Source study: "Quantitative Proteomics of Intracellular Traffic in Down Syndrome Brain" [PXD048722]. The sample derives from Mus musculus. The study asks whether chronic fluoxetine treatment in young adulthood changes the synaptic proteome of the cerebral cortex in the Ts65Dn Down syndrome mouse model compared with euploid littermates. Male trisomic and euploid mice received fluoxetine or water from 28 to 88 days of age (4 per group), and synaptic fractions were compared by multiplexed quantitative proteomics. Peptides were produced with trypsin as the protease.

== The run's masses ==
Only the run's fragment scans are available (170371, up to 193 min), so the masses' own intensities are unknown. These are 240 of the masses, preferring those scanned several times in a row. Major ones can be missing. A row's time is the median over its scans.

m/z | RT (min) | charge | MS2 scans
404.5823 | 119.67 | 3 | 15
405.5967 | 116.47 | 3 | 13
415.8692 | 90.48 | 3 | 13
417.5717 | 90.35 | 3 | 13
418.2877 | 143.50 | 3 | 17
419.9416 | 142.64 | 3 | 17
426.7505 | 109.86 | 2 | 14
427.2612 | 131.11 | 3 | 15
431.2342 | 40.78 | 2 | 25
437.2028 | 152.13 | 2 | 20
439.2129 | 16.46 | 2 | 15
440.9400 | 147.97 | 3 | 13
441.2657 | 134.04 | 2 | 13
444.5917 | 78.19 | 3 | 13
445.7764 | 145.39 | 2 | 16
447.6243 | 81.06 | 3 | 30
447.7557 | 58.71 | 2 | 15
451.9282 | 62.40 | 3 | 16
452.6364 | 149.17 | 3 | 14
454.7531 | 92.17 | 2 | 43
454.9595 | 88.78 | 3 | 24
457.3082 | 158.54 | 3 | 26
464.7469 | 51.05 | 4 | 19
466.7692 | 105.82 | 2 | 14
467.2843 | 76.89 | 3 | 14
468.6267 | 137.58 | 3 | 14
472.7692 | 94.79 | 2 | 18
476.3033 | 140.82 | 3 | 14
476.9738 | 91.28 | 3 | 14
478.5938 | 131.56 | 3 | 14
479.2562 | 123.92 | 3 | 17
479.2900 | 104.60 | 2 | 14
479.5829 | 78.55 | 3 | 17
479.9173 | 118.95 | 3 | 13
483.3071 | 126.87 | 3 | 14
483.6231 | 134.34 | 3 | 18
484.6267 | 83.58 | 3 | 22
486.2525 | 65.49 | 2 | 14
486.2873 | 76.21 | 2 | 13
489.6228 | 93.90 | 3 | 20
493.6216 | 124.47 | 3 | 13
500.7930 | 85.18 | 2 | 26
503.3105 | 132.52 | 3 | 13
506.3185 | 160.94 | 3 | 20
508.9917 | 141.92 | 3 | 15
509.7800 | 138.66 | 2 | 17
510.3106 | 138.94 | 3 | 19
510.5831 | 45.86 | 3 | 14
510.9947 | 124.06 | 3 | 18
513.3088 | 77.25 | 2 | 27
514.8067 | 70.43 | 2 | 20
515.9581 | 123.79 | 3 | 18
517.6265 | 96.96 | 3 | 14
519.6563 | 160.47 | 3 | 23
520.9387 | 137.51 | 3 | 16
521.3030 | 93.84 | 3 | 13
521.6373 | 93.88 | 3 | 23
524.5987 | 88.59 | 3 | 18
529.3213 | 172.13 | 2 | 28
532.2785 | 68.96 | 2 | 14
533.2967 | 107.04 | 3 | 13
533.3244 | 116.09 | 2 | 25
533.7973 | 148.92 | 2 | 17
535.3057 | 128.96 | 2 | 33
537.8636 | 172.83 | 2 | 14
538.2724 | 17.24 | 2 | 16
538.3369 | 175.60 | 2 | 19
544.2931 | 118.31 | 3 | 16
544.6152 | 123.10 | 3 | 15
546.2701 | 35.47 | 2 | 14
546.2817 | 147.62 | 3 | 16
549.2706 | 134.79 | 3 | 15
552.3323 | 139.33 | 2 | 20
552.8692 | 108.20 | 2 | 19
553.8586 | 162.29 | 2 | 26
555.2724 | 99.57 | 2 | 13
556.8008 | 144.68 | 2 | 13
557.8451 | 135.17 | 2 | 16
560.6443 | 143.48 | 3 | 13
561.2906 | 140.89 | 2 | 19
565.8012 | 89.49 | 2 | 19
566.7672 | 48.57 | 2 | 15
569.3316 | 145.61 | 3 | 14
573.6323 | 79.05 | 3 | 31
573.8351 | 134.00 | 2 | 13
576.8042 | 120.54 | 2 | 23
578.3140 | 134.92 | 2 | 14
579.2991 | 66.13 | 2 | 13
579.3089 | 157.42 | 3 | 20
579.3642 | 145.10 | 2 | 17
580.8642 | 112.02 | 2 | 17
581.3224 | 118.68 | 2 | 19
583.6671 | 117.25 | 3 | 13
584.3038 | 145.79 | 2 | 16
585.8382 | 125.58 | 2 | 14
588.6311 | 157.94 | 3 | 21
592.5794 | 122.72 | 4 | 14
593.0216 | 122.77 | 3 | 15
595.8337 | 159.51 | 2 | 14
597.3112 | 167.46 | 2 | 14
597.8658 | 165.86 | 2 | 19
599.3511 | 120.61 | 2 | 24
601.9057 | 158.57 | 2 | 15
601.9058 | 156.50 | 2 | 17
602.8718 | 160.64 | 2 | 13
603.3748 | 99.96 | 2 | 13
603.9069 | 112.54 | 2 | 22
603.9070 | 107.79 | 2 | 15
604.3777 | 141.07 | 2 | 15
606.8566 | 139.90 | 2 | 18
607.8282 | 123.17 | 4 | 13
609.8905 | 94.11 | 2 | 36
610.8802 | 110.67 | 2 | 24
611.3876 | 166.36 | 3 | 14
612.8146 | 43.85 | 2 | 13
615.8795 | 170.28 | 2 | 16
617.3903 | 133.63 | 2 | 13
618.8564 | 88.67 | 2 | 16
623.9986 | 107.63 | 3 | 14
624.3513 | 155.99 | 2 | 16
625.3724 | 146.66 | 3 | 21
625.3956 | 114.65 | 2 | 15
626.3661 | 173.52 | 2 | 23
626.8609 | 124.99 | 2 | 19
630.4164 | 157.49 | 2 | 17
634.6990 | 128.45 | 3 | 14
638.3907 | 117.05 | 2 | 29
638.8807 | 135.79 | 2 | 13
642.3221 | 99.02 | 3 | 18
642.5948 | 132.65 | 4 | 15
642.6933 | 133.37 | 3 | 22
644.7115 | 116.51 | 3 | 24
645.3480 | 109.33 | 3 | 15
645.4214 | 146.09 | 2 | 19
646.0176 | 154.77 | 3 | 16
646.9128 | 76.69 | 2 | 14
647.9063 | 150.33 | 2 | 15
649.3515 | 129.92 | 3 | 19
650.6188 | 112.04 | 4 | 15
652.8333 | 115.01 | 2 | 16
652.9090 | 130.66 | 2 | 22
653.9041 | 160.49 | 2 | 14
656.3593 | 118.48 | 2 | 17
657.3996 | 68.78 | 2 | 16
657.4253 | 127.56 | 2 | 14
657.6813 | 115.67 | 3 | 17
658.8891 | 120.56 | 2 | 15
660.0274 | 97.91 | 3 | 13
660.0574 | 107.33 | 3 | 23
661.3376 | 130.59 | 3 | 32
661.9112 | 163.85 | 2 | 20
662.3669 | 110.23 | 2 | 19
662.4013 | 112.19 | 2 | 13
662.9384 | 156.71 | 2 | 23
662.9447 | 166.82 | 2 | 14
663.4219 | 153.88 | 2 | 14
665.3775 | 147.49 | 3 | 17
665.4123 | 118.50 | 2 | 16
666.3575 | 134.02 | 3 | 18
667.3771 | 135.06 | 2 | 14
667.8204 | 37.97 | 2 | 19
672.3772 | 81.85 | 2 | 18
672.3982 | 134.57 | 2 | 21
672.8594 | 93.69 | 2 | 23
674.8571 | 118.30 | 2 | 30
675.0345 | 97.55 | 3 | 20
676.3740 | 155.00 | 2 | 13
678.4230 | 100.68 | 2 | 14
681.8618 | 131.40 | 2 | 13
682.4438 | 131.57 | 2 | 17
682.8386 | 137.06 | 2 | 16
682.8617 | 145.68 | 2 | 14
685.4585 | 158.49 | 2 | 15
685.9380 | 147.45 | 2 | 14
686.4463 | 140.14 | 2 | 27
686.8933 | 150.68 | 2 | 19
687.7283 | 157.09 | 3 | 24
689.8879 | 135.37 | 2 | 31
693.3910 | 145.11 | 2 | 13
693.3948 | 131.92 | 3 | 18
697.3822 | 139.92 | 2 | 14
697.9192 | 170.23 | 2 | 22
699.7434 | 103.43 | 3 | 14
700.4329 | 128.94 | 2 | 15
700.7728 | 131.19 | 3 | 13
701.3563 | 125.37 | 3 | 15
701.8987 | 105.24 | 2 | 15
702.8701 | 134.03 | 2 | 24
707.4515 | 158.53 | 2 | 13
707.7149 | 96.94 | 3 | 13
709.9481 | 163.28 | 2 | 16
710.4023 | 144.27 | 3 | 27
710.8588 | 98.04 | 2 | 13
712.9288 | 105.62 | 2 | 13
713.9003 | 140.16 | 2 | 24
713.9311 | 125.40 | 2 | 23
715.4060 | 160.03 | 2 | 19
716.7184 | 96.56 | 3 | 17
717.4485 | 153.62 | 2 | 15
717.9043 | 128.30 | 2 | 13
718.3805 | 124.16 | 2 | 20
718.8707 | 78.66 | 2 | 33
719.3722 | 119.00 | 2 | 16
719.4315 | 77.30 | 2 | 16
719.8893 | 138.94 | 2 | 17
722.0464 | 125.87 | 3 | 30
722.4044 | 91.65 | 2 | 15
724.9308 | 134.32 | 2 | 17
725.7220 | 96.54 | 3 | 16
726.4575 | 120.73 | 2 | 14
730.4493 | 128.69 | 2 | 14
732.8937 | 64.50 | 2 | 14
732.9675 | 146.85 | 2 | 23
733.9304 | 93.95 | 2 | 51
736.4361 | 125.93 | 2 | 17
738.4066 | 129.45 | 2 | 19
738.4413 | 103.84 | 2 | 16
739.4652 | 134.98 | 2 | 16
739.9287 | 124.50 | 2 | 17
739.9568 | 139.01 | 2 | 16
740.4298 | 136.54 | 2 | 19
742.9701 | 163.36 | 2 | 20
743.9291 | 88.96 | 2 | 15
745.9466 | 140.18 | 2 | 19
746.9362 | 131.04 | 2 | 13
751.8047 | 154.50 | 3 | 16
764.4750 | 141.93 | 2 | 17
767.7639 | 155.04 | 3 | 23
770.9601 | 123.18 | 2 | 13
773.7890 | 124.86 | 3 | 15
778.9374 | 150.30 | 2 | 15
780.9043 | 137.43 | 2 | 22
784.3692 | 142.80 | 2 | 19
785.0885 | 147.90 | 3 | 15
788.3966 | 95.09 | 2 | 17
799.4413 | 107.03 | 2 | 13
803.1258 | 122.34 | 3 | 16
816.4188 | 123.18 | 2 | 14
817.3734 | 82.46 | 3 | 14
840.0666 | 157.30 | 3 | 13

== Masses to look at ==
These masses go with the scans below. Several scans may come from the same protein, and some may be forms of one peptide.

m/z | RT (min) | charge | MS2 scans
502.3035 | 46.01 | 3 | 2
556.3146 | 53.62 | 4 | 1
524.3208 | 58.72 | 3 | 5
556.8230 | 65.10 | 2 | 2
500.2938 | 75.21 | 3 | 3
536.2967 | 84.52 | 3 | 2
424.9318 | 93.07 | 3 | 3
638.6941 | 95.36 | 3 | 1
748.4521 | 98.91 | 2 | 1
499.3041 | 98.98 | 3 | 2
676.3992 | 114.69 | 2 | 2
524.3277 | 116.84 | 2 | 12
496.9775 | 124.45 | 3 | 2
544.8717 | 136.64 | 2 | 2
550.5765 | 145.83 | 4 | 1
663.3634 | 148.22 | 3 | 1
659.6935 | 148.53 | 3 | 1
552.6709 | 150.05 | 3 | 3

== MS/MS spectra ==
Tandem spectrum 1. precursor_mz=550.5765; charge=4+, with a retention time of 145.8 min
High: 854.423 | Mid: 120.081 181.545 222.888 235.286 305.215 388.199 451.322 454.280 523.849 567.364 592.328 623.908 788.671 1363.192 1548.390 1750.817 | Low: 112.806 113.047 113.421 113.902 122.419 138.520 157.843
Marked peaks: {"451.32": "y1", "523.85": "y3 2+", "567.36": "y4 2+", "623.91": "y5 2+", "592.33": "b3", "854.42": "b5", "120.08": "imm F", "305.22": "cleaved tag"}
Peptide call: (tmtpro)-ATDFDVLSYK(tmtpro)K(tmtpro) (99%)
From: Phosphatidylinositol-3-phosphatase SAC1 (Sacm1l, Q9EP69)

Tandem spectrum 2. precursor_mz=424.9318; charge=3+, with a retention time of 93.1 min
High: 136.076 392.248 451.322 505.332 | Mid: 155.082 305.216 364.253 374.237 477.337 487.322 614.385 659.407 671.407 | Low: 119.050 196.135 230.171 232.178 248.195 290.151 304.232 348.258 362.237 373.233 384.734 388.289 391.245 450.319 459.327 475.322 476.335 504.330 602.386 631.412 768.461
Marked peaks: {"671.41": "y5", "768.46": "y6", "384.73": "y6 2+", "392.25": "b1", "505.33": "b2", "602.39": "b3", "487.32": "b2-H2O", "364.25": "a1", "477.34": "a2", "305.22": "cleaved tag"}
Peptide call: (tmtpro)-SLPRRSPR (85%)
From: Uncharacterized protein (Gm9859, Q9D605)

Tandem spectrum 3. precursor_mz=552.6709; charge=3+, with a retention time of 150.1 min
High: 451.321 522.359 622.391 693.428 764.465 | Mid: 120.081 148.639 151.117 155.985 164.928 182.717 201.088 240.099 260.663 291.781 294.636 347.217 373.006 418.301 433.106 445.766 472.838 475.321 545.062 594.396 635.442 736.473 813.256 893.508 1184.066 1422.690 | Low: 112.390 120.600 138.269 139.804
Marked peaks: {"451.32": "y1", "522.36": "y2", "635.44": "y3", "418.30": "b1", "475.32": "b2", "622.39": "b3", "693.43": "b4", "764.47": "b5", "893.51": "b6", "594.40": "a3", "736.47": "a5", "201.09": "internal AE", "120.08": "imm F"}
Peptide call: (tmtpro)-IGFAAEQLAK(tmtpro) (99%)
From: Dolichyl-diphosphooligosaccharide--protein glycosyltransferase subunit TUSC3 (Tusc3, Q8BTV1)

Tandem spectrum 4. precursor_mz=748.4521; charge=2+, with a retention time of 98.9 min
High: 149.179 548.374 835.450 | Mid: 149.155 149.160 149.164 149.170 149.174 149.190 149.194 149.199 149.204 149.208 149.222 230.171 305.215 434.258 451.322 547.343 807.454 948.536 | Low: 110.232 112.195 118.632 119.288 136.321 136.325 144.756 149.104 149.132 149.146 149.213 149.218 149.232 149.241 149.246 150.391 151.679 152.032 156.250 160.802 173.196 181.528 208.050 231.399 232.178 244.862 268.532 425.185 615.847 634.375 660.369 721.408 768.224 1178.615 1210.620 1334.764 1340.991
Marked peaks: {"451.32": "y1", "548.37": "y2", "434.26": "b1", "547.34": "b2", "634.38": "b3", "721.41": "b4", "835.45": "b5", "948.54": "b6", "807.45": "a5", "305.22": "cleaved tag"}
Peptide call: (tmtpro)-ELSSNIPK(tmtpro) (95%); or (tmtpro)-EISSNLPK(tmtpro) (5%)
I/L variants: identical fragment masses.
From: BTB/POZ domain-containing protein 8 (Btbd8, D3YUB6)

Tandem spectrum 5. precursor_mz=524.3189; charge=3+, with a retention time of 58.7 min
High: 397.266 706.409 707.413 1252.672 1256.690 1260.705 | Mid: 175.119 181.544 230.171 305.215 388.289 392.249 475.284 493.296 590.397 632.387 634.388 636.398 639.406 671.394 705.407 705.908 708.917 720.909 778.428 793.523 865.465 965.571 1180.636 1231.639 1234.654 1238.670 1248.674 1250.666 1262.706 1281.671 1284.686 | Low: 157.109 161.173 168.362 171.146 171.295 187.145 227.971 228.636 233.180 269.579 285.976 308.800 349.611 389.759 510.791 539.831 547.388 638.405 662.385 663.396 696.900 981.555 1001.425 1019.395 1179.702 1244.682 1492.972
Marked peaks: {"175.12": "y1", "793.52": "y4", "397.27": "y4 2+", "965.57": "y6", "539.83": "y7 2+", "1179.70": "y8", "392.25": "b1", "493.30": "b2", "663.40": "b4", "778.43": "b5", "865.47": "b6", "157.11": "y1-H2O", "590.40": "y2-NH3", "475.28": "b2-H2O", "305.22": "cleaved tag"}
Peptide call: (tmtpro)-STLGDSVK(tmtpro)R (99%)
From: BTB/POZ domain-containing protein 8 (Btbd8, D3YUB6)

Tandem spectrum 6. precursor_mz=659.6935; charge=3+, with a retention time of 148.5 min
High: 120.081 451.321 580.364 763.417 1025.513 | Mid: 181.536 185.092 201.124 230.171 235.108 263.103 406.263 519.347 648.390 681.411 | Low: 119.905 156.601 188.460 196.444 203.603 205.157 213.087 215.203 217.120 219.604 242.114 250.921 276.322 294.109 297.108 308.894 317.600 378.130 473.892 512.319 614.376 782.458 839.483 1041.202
Marked peaks: {"451.32": "y1", "580.36": "y2", "681.41": "y3", "782.46": "y4", "839.48": "y5", "406.26": "b1", "519.35": "b2", "648.39": "b3", "763.42": "b4", "1025.51": "b6", "235.11": "internal DF-CO", "263.10": "internal DF", "378.13": "internal DFD", "120.08": "imm F"}
Peptide call: (tmtpro)-TLEDFDLGTTEK(tmtpro) (99%)
From: Citramalyl-CoA lyase, mitochondrial (Clybl, Q8R4N0)

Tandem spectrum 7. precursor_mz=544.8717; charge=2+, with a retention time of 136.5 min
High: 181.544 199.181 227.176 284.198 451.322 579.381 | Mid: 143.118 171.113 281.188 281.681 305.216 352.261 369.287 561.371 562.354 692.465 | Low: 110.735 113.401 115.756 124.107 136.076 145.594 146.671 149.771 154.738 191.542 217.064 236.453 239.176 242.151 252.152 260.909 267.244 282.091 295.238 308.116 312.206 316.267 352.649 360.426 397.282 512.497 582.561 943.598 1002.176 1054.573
Marked peaks: {"451.32": "y1", "579.38": "y2", "692.47": "y3", "227.18": "b2", "284.20": "b3", "397.28": "b4", "561.37": "y2-H2O", "562.35": "y2-NH3", "199.18": "a2", "369.29": "a4", "143.12": "internal LG-CO", "171.11": "internal LG", "242.15": "internal LQ", "305.22": "cleaved tag"}
Peptide call: LLGLLQK(tmtpro) (50%); or LLGILQK(tmtpro) (50%)
I/L variants: identical fragment masses.
From: Sepiapterin reductase (Spr, Q64105)

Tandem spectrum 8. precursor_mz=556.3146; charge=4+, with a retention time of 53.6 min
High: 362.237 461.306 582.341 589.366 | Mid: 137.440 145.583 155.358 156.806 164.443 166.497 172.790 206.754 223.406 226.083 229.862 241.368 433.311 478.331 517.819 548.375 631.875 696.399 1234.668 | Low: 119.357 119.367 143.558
Marked peaks: {"548.38": "y2", "517.82": "y7 2+", "582.34": "y8 2+", "631.88": "y9 2+", "696.40": "y10 2+", "362.24": "b1", "461.31": "b2", "589.37": "b3", "433.31": "a2"}
Peptide call: (tmtpro)-GVQNQEVETTGARPK(tmtpro) (99%)
From: BTB/POZ domain-containing protein 8 (Btbd8, D3YUB6)

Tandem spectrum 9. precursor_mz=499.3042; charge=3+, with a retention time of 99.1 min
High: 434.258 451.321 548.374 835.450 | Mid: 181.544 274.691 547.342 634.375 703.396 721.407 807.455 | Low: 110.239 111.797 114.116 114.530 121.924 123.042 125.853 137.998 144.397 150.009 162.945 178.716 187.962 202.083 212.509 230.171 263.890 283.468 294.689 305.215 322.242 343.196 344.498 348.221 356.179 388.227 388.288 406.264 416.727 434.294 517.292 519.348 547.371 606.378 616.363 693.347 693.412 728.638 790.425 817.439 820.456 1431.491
Same neutral mass as scan 4, at another charge and at about the same time. Recurring here: that scan's b1, b2, b3, b4, b5, y1 and y2.
Marked peaks: {"451.32": "y1", "548.37": "y2", "274.69": "y2 2+", "434.26": "b1", "547.34": "b2", "634.38": "b3", "721.41": "b4", "835.45": "b5", "434.29": "y1-NH3", "616.36": "b3-H2O", "703.40": "b4-H2O", "817.44": "b5-H2O", "406.26": "a1", "519.35": "a2", "606.38": "a3", "693.41": "a4", "807.46": "a5", "202.08": "internal SN", "305.22": "cleaved tag"}
Peptide call: (tmtpro)-ELSSNIPK(tmtpro) (95%); or (tmtpro)-EISSNLPK(tmtpro) (5%)
I/L variants: identical fragment masses.
From: BTB/POZ domain-containing protein 8 (Btbd8, D3YUB6)

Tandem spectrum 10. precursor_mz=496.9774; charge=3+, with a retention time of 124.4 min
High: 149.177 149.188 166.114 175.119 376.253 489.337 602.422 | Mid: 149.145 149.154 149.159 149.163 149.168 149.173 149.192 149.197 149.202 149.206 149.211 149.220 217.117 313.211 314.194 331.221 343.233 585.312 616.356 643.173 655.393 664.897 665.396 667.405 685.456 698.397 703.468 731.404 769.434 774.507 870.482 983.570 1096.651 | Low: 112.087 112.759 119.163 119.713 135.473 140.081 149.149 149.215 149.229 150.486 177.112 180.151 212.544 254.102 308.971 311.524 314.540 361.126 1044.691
Marked peaks: {"175.12": "y1", "331.22": "y2", "166.11": "y2 2+", "376.25": "b1", "489.34": "b2", "602.42": "b3", "703.47": "b4", "774.51": "b5", "313.21": "y2-H2O", "314.19": "y2-NH3", "585.31": "y5-NH3", "698.40": "y6-NH3", "769.43": "y7-NH3", "870.48": "y8-NH3", "983.57": "y9-NH3", "1096.65": "y10-NH3", "685.46": "b4-H2O", "112.09": "imm R-NH3"}
Peptide call: (tmtpro)-AIITALGVDRR (99%)
From: Stalled ribosome sensor GCN1 (Gcn1, E9PVA8)

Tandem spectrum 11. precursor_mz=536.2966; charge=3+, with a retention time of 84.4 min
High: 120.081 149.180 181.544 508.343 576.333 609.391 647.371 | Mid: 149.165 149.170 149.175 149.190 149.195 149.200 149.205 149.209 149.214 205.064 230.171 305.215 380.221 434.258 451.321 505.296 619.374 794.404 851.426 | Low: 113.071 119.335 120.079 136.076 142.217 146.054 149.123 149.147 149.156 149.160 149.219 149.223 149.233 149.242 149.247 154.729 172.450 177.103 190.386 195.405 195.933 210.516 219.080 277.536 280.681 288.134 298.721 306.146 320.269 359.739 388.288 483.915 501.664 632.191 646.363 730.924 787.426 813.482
Marked peaks: {"451.32": "y1", "508.34": "y2", "609.39": "y3", "813.48": "y5", "434.26": "b1", "505.30": "b2", "576.33": "b3", "647.37": "b4", "794.40": "b5", "851.43": "b6", "787.43": "b6-CH4SO", "619.37": "a4", "205.06": "internal M(ox)G", "219.08": "internal AM(ox)", "288.13": "internal GFT-H2O", "306.15": "internal GFT", "120.08": "imm F", "305.22": "cleaved tag"}
Peptide call: (tmtpro)-EAAAM(ox)GFTGK(tmtpro) (99%)
From: Citramalyl-CoA lyase, mitochondrial (Clybl, Q8R4N0)

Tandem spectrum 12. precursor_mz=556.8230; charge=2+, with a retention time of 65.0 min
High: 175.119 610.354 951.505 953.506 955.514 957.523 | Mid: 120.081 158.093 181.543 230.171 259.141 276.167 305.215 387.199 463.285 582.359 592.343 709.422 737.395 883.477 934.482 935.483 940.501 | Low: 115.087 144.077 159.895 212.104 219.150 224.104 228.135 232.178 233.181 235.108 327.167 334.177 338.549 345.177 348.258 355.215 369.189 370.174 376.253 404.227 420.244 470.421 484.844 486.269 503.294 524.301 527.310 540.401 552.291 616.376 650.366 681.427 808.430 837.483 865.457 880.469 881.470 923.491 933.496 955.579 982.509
Marked peaks: {"175.12": "y1", "276.17": "y2", "404.23": "y3", "503.29": "y4", "650.37": "y5", "737.40": "y6", "376.25": "b1", "463.29": "b2", "610.35": "b3", "709.42": "b4", "837.48": "b5", "158.09": "y1-NH3", "259.14": "y2-NH3", "387.20": "y3-NH3", "486.27": "y4-NH3", "592.34": "b3-H2O", "348.26": "a1", "582.36": "a3", "681.43": "a4", "334.18": "internal SFV", "120.08": "imm F", "305.22": "cleaved tag"}
Peptide call: (tmtpro)-ASFVQTR (99%)
From: Phosphatidylinositol-3-phosphatase SAC1 (Sacm1l, Q9EP69)

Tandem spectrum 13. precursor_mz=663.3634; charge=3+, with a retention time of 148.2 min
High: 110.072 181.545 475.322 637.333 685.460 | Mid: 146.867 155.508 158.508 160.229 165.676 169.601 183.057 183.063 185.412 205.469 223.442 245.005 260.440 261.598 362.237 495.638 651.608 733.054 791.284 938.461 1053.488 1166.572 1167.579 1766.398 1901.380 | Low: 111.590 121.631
Marked peaks: {"637.33": "y5", "938.46": "y8", "1053.49": "y9", "1166.57": "y10", "362.24": "b1", "475.32": "b2", "685.46": "b4", "110.07": "imm H", "1167.58": "y10 iso1"}
Peptide call: (tmtpro)-GLPLHLDSVDAVYER (99%)
From: Matrix metalloproteinase-17 (Mmp17, Q9R0S3)

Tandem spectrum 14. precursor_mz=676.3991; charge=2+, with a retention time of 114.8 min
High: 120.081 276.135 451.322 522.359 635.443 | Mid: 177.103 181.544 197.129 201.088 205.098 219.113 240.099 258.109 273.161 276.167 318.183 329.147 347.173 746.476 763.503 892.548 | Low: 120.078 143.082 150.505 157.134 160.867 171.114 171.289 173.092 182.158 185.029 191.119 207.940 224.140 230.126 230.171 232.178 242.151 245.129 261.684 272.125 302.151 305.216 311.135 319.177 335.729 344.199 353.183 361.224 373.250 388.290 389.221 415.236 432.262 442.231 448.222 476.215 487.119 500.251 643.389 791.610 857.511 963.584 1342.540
Against scan 3, this peptide measures about 304.21 Da lighter. The peaks in common include that scan's y1, y2 and y3. Shifted by that mass: that scan's b2 to 171.11, b3 to 318.18, b4 to 389.22.
Marked peaks: {"451.32": "y1", "522.36": "y2", "635.44": "y3", "763.50": "y4", "892.55": "y5", "963.58": "y6", "171.11": "b2", "318.18": "b3", "389.22": "b4", "746.48": "y4-NH3", "361.22": "a4", "143.08": "internal AA", "173.09": "internal AE-CO", "177.10": "internal GF-CO", "191.12": "internal FA-CO", "201.09": "internal AE", "205.10": "internal GF", "219.11": "internal FA", "240.10": "internal EQ-H2O", "242.15": "internal QL", "258.11": "internal EQ", "272.13": "internal AAE", "276.14": "internal GFA", "311.14": "internal AEQ-H2O", "329.15": "internal AEQ", "347.17": "internal GFAA", "442.23": "internal AEQL", "120.08": "imm F", "305.22": "cleaved tag"}
Peptide call: IGFAAEQLAK(tmtpro) (99%)
From: Dolichyl-diphosphooligosaccharide--protein glycosyltransferase subunit TUSC3 (Tusc3, Q8BTV1)

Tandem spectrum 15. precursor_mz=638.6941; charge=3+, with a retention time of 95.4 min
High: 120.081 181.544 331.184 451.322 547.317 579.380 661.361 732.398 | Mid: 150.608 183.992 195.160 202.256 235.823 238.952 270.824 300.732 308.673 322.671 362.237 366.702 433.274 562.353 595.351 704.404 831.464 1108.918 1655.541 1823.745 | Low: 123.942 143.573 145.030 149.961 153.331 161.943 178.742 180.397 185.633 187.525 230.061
Marked peaks: {"451.32": "y1", "579.38": "y2", "362.24": "b1", "433.27": "b2", "547.32": "b3", "661.36": "b4", "732.40": "b5", "831.46": "b6", "562.35": "y2-NH3", "704.40": "a5", "120.08": "imm F"}
Peptide call: (tmtpro)-GANNAVFSGNVQK(tmtpro) (99%)
From: a variant or close relative of BTB/POZ domain-containing protein 8 (Btbd8, D3YUB6)

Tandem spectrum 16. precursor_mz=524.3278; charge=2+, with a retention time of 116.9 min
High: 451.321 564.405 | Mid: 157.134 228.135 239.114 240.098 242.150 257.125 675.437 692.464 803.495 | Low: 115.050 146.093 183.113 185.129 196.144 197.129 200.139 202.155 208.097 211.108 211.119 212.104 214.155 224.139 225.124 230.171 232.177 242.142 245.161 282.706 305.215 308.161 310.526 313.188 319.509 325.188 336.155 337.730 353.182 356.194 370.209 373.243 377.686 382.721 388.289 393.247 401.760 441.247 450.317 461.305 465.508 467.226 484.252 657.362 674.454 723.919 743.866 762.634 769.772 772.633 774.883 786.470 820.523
Marked peaks: {"451.32": "y1", "564.41": "y2", "692.46": "y3", "242.15": "b3", "356.19": "b4", "484.25": "b5", "674.45": "y3-H2O", "675.44": "y3-NH3", "224.14": "b3-H2O", "467.23": "b5-NH3", "214.16": "a3", "157.13": "internal LA-CO", "185.13": "internal LA", "305.22": "cleaved tag"}
Peptide call: GLANQLK(tmtpro) (85%)
From: Stalled ribosome sensor GCN1 (Gcn1, E9PVA8)

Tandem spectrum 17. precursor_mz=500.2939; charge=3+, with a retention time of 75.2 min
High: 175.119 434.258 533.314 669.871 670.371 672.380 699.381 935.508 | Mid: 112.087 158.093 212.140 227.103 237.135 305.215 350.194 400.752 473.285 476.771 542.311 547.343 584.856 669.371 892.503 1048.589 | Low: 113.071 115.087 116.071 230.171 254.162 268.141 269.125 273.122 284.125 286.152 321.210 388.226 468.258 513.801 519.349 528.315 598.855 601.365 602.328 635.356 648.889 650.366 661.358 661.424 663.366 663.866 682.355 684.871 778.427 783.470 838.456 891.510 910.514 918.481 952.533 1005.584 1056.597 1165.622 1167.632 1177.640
Marked peaks: {"175.12": "y1", "473.29": "y4", "602.33": "y5", "699.38": "y6", "350.19": "y6 2+", "952.53": "y8", "476.77": "y8 2+", "533.31": "y9 2+", "434.26": "b1", "547.34": "b2", "400.75": "b4 2+", "513.80": "b6 2+", "542.31": "b7 2+", "598.86": "b8 2+", "158.09": "y1-NH3", "286.15": "y2-NH3", "682.36": "y6-NH3", "838.46": "y7-NH3", "935.51": "y8-NH3", "468.26": "y8-NH3 2+", "1048.59": "y9-NH3", "783.47": "b4-NH3", "519.35": "a2", "227.10": "internal PE", "254.16": "internal PR", "284.13": "internal PEG", "650.37": "internal PRPEGL", "112.09": "imm R-NH3", "305.22": "cleaved tag"}
Peptide call: (tmtpro)-ELPRPEGLQR (99%)
From: Sepiapterin reductase (Spr, Q64105)

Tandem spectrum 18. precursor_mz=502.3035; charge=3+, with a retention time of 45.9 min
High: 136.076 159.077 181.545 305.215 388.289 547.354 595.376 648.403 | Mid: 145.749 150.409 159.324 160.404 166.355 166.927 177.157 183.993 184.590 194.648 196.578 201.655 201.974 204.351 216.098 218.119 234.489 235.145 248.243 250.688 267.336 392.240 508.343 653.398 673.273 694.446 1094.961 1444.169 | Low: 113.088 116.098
Marked peaks: {"508.34": "y2", "595.38": "y3", "694.45": "y4", "159.08": "b2", "216.10": "b3", "648.40": "b4", "547.35": "internal GGK(tmtpro)", "653.40": "internal GK(tmtpro)Y", "136.08": "imm Y", "305.22": "cleaved tag"}
Peptide call: TGGK(tmtpro)YVSGK(tmtpro) (99%)
From: BTB/POZ domain-containing protein 8 (Btbd8, D3YUB6)

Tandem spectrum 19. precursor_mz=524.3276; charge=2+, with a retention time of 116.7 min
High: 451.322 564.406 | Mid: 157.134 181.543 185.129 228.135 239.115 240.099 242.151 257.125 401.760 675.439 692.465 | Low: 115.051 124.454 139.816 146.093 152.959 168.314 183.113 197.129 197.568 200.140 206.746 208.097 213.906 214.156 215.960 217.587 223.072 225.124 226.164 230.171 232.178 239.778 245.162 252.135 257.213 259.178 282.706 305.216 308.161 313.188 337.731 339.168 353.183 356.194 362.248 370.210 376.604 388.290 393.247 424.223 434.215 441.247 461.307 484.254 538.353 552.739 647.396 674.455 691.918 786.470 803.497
The same precursor as scan 16 and at about the same time. Shared peaks include that scan's b3, b4, b5, y1, y2 and y3.
Marked peaks: {"451.32": "y1", "564.41": "y2", "692.47": "y3", "242.15": "b3", "356.19": "b4", "484.25": "b5", "674.46": "y3-H2O", "675.44": "y3-NH3", "339.17": "b4-NH3", "214.16": "a3", "157.13": "internal LA-CO", "185.13": "internal LA", "305.22": "cleaved tag"}
Peptide call: GLANQLK(tmtpro) (85%)
From: Stalled ribosome sensor GCN1 (Gcn1, E9PVA8)

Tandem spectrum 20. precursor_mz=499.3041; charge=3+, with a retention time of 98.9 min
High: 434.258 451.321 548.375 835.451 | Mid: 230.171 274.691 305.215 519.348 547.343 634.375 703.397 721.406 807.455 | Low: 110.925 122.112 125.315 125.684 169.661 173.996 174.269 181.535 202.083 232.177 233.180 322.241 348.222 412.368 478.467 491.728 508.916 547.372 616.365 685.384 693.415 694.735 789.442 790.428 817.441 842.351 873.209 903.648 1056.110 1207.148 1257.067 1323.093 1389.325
Same precursor as scan 9 and at about the same time. Recurring here: that scan's b1, b2, b3, b4, b5, y1, y2 and y2 2+.
Marked peaks: {"451.32": "y1", "548.38": "y2", "274.69": "y2 2+", "434.26": "b1", "547.34": "b2", "634.38": "b3", "721.41": "b4", "835.45": "b5", "616.37": "b3-H2O", "703.40": "b4-H2O", "817.44": "b5-H2O", "519.35": "a2", "693.42": "a4", "807.46": "a5", "202.08": "internal SN", "305.22": "cleaved tag"}
Peptide call: (tmtpro)-ELSSNIPK(tmtpro) (95%); or (tmtpro)-EISSNLPK(tmtpro) (5%)
I/L variants: identical fragment masses.
From: BTB/POZ domain-containing protein 8 (Btbd8, D3YUB6)

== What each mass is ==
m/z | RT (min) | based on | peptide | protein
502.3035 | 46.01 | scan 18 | TGGK(tmtpro)YVSGK(tmtpro) | Btbd8
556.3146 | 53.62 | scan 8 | (tmtpro)-GVQNQEVETTGARPK(tmtpro) | Btbd8
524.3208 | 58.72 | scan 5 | (tmtpro)-STLGDSVK(tmtpro)R | Btbd8
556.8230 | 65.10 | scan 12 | (tmtpro)-ASFVQTR | Sacm1l
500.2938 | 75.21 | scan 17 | (tmtpro)-ELPRPEGLQR | Spr
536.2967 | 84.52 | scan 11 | (tmtpro)-EAAAM(ox)GFTGK(tmtpro) | Clybl
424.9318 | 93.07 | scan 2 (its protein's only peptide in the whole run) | (tmtpro)-SLPRRSPR | Uncharacterized protein (Q9D605) (rests on one peptide)
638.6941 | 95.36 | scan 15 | (tmtpro)-GANNAVFSGNVQK(tmtpro) | a variant or close relative of Btbd8
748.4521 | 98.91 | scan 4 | (tmtpro)-ELSSNIPK(tmtpro) | Btbd8
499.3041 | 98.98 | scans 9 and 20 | (tmtpro)-ELSSNIPK(tmtpro) | Btbd8
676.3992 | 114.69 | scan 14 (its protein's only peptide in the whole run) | IGFAAEQLAK(tmtpro) | Tusc3 (rests on one peptide)
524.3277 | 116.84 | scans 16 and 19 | GLANQLK(tmtpro) | Gcn1
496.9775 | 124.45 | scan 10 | (tmtpro)-AIITALGVDRR | Gcn1
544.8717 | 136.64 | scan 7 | LLGLLQK(tmtpro) (I or L uncertain) | Spr
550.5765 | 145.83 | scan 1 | (tmtpro)-ATDFDVLSYK(tmtpro)K(tmtpro) | Sacm1l
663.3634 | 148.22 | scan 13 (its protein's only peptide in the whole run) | (tmtpro)-GLPLHLDSVDAVYER | Mmp17 (rests on one peptide)
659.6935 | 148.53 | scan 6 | (tmtpro)-TLEDFDLGTTEK(tmtpro) | Clybl
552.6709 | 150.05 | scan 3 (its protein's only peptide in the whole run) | (tmtpro)-IGFAAEQLAK(tmtpro) | Tusc3 (rests on one peptide)

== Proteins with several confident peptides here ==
- Scans 1 and 12: 2 peptides of Phosphatidylinositol-3-phosphatase SAC1 (Sacm1l, Q9EP69). These scans cover residues 92-102 and 251-257 of its 587 residues.
- Scans 4, 5, 8, 9, 15, 18 and 20: 5 peptides of BTB/POZ domain-containing protein 8 (Btbd8, D3YUB6) or of its close relatives.
- Scans 6 and 11: 2 peptides of Citramalyl-CoA lyase, mitochondrial (Clybl, Q8R4N0). These scans cover residues 91-102 and 258-267 of its 338 residues.
- Scans 7 and 17: 2 peptides of Sepiapterin reductase (Spr, Q64105). These scans cover residues 86-95 and 242-248 of its 261 residues.
- Scans 10, 16 and 19: 2 peptides of Stalled ribosome sensor GCN1 (Gcn1, E9PVA8). These scans cover residues 302-308 and 1872-1882 of its 2671 residues.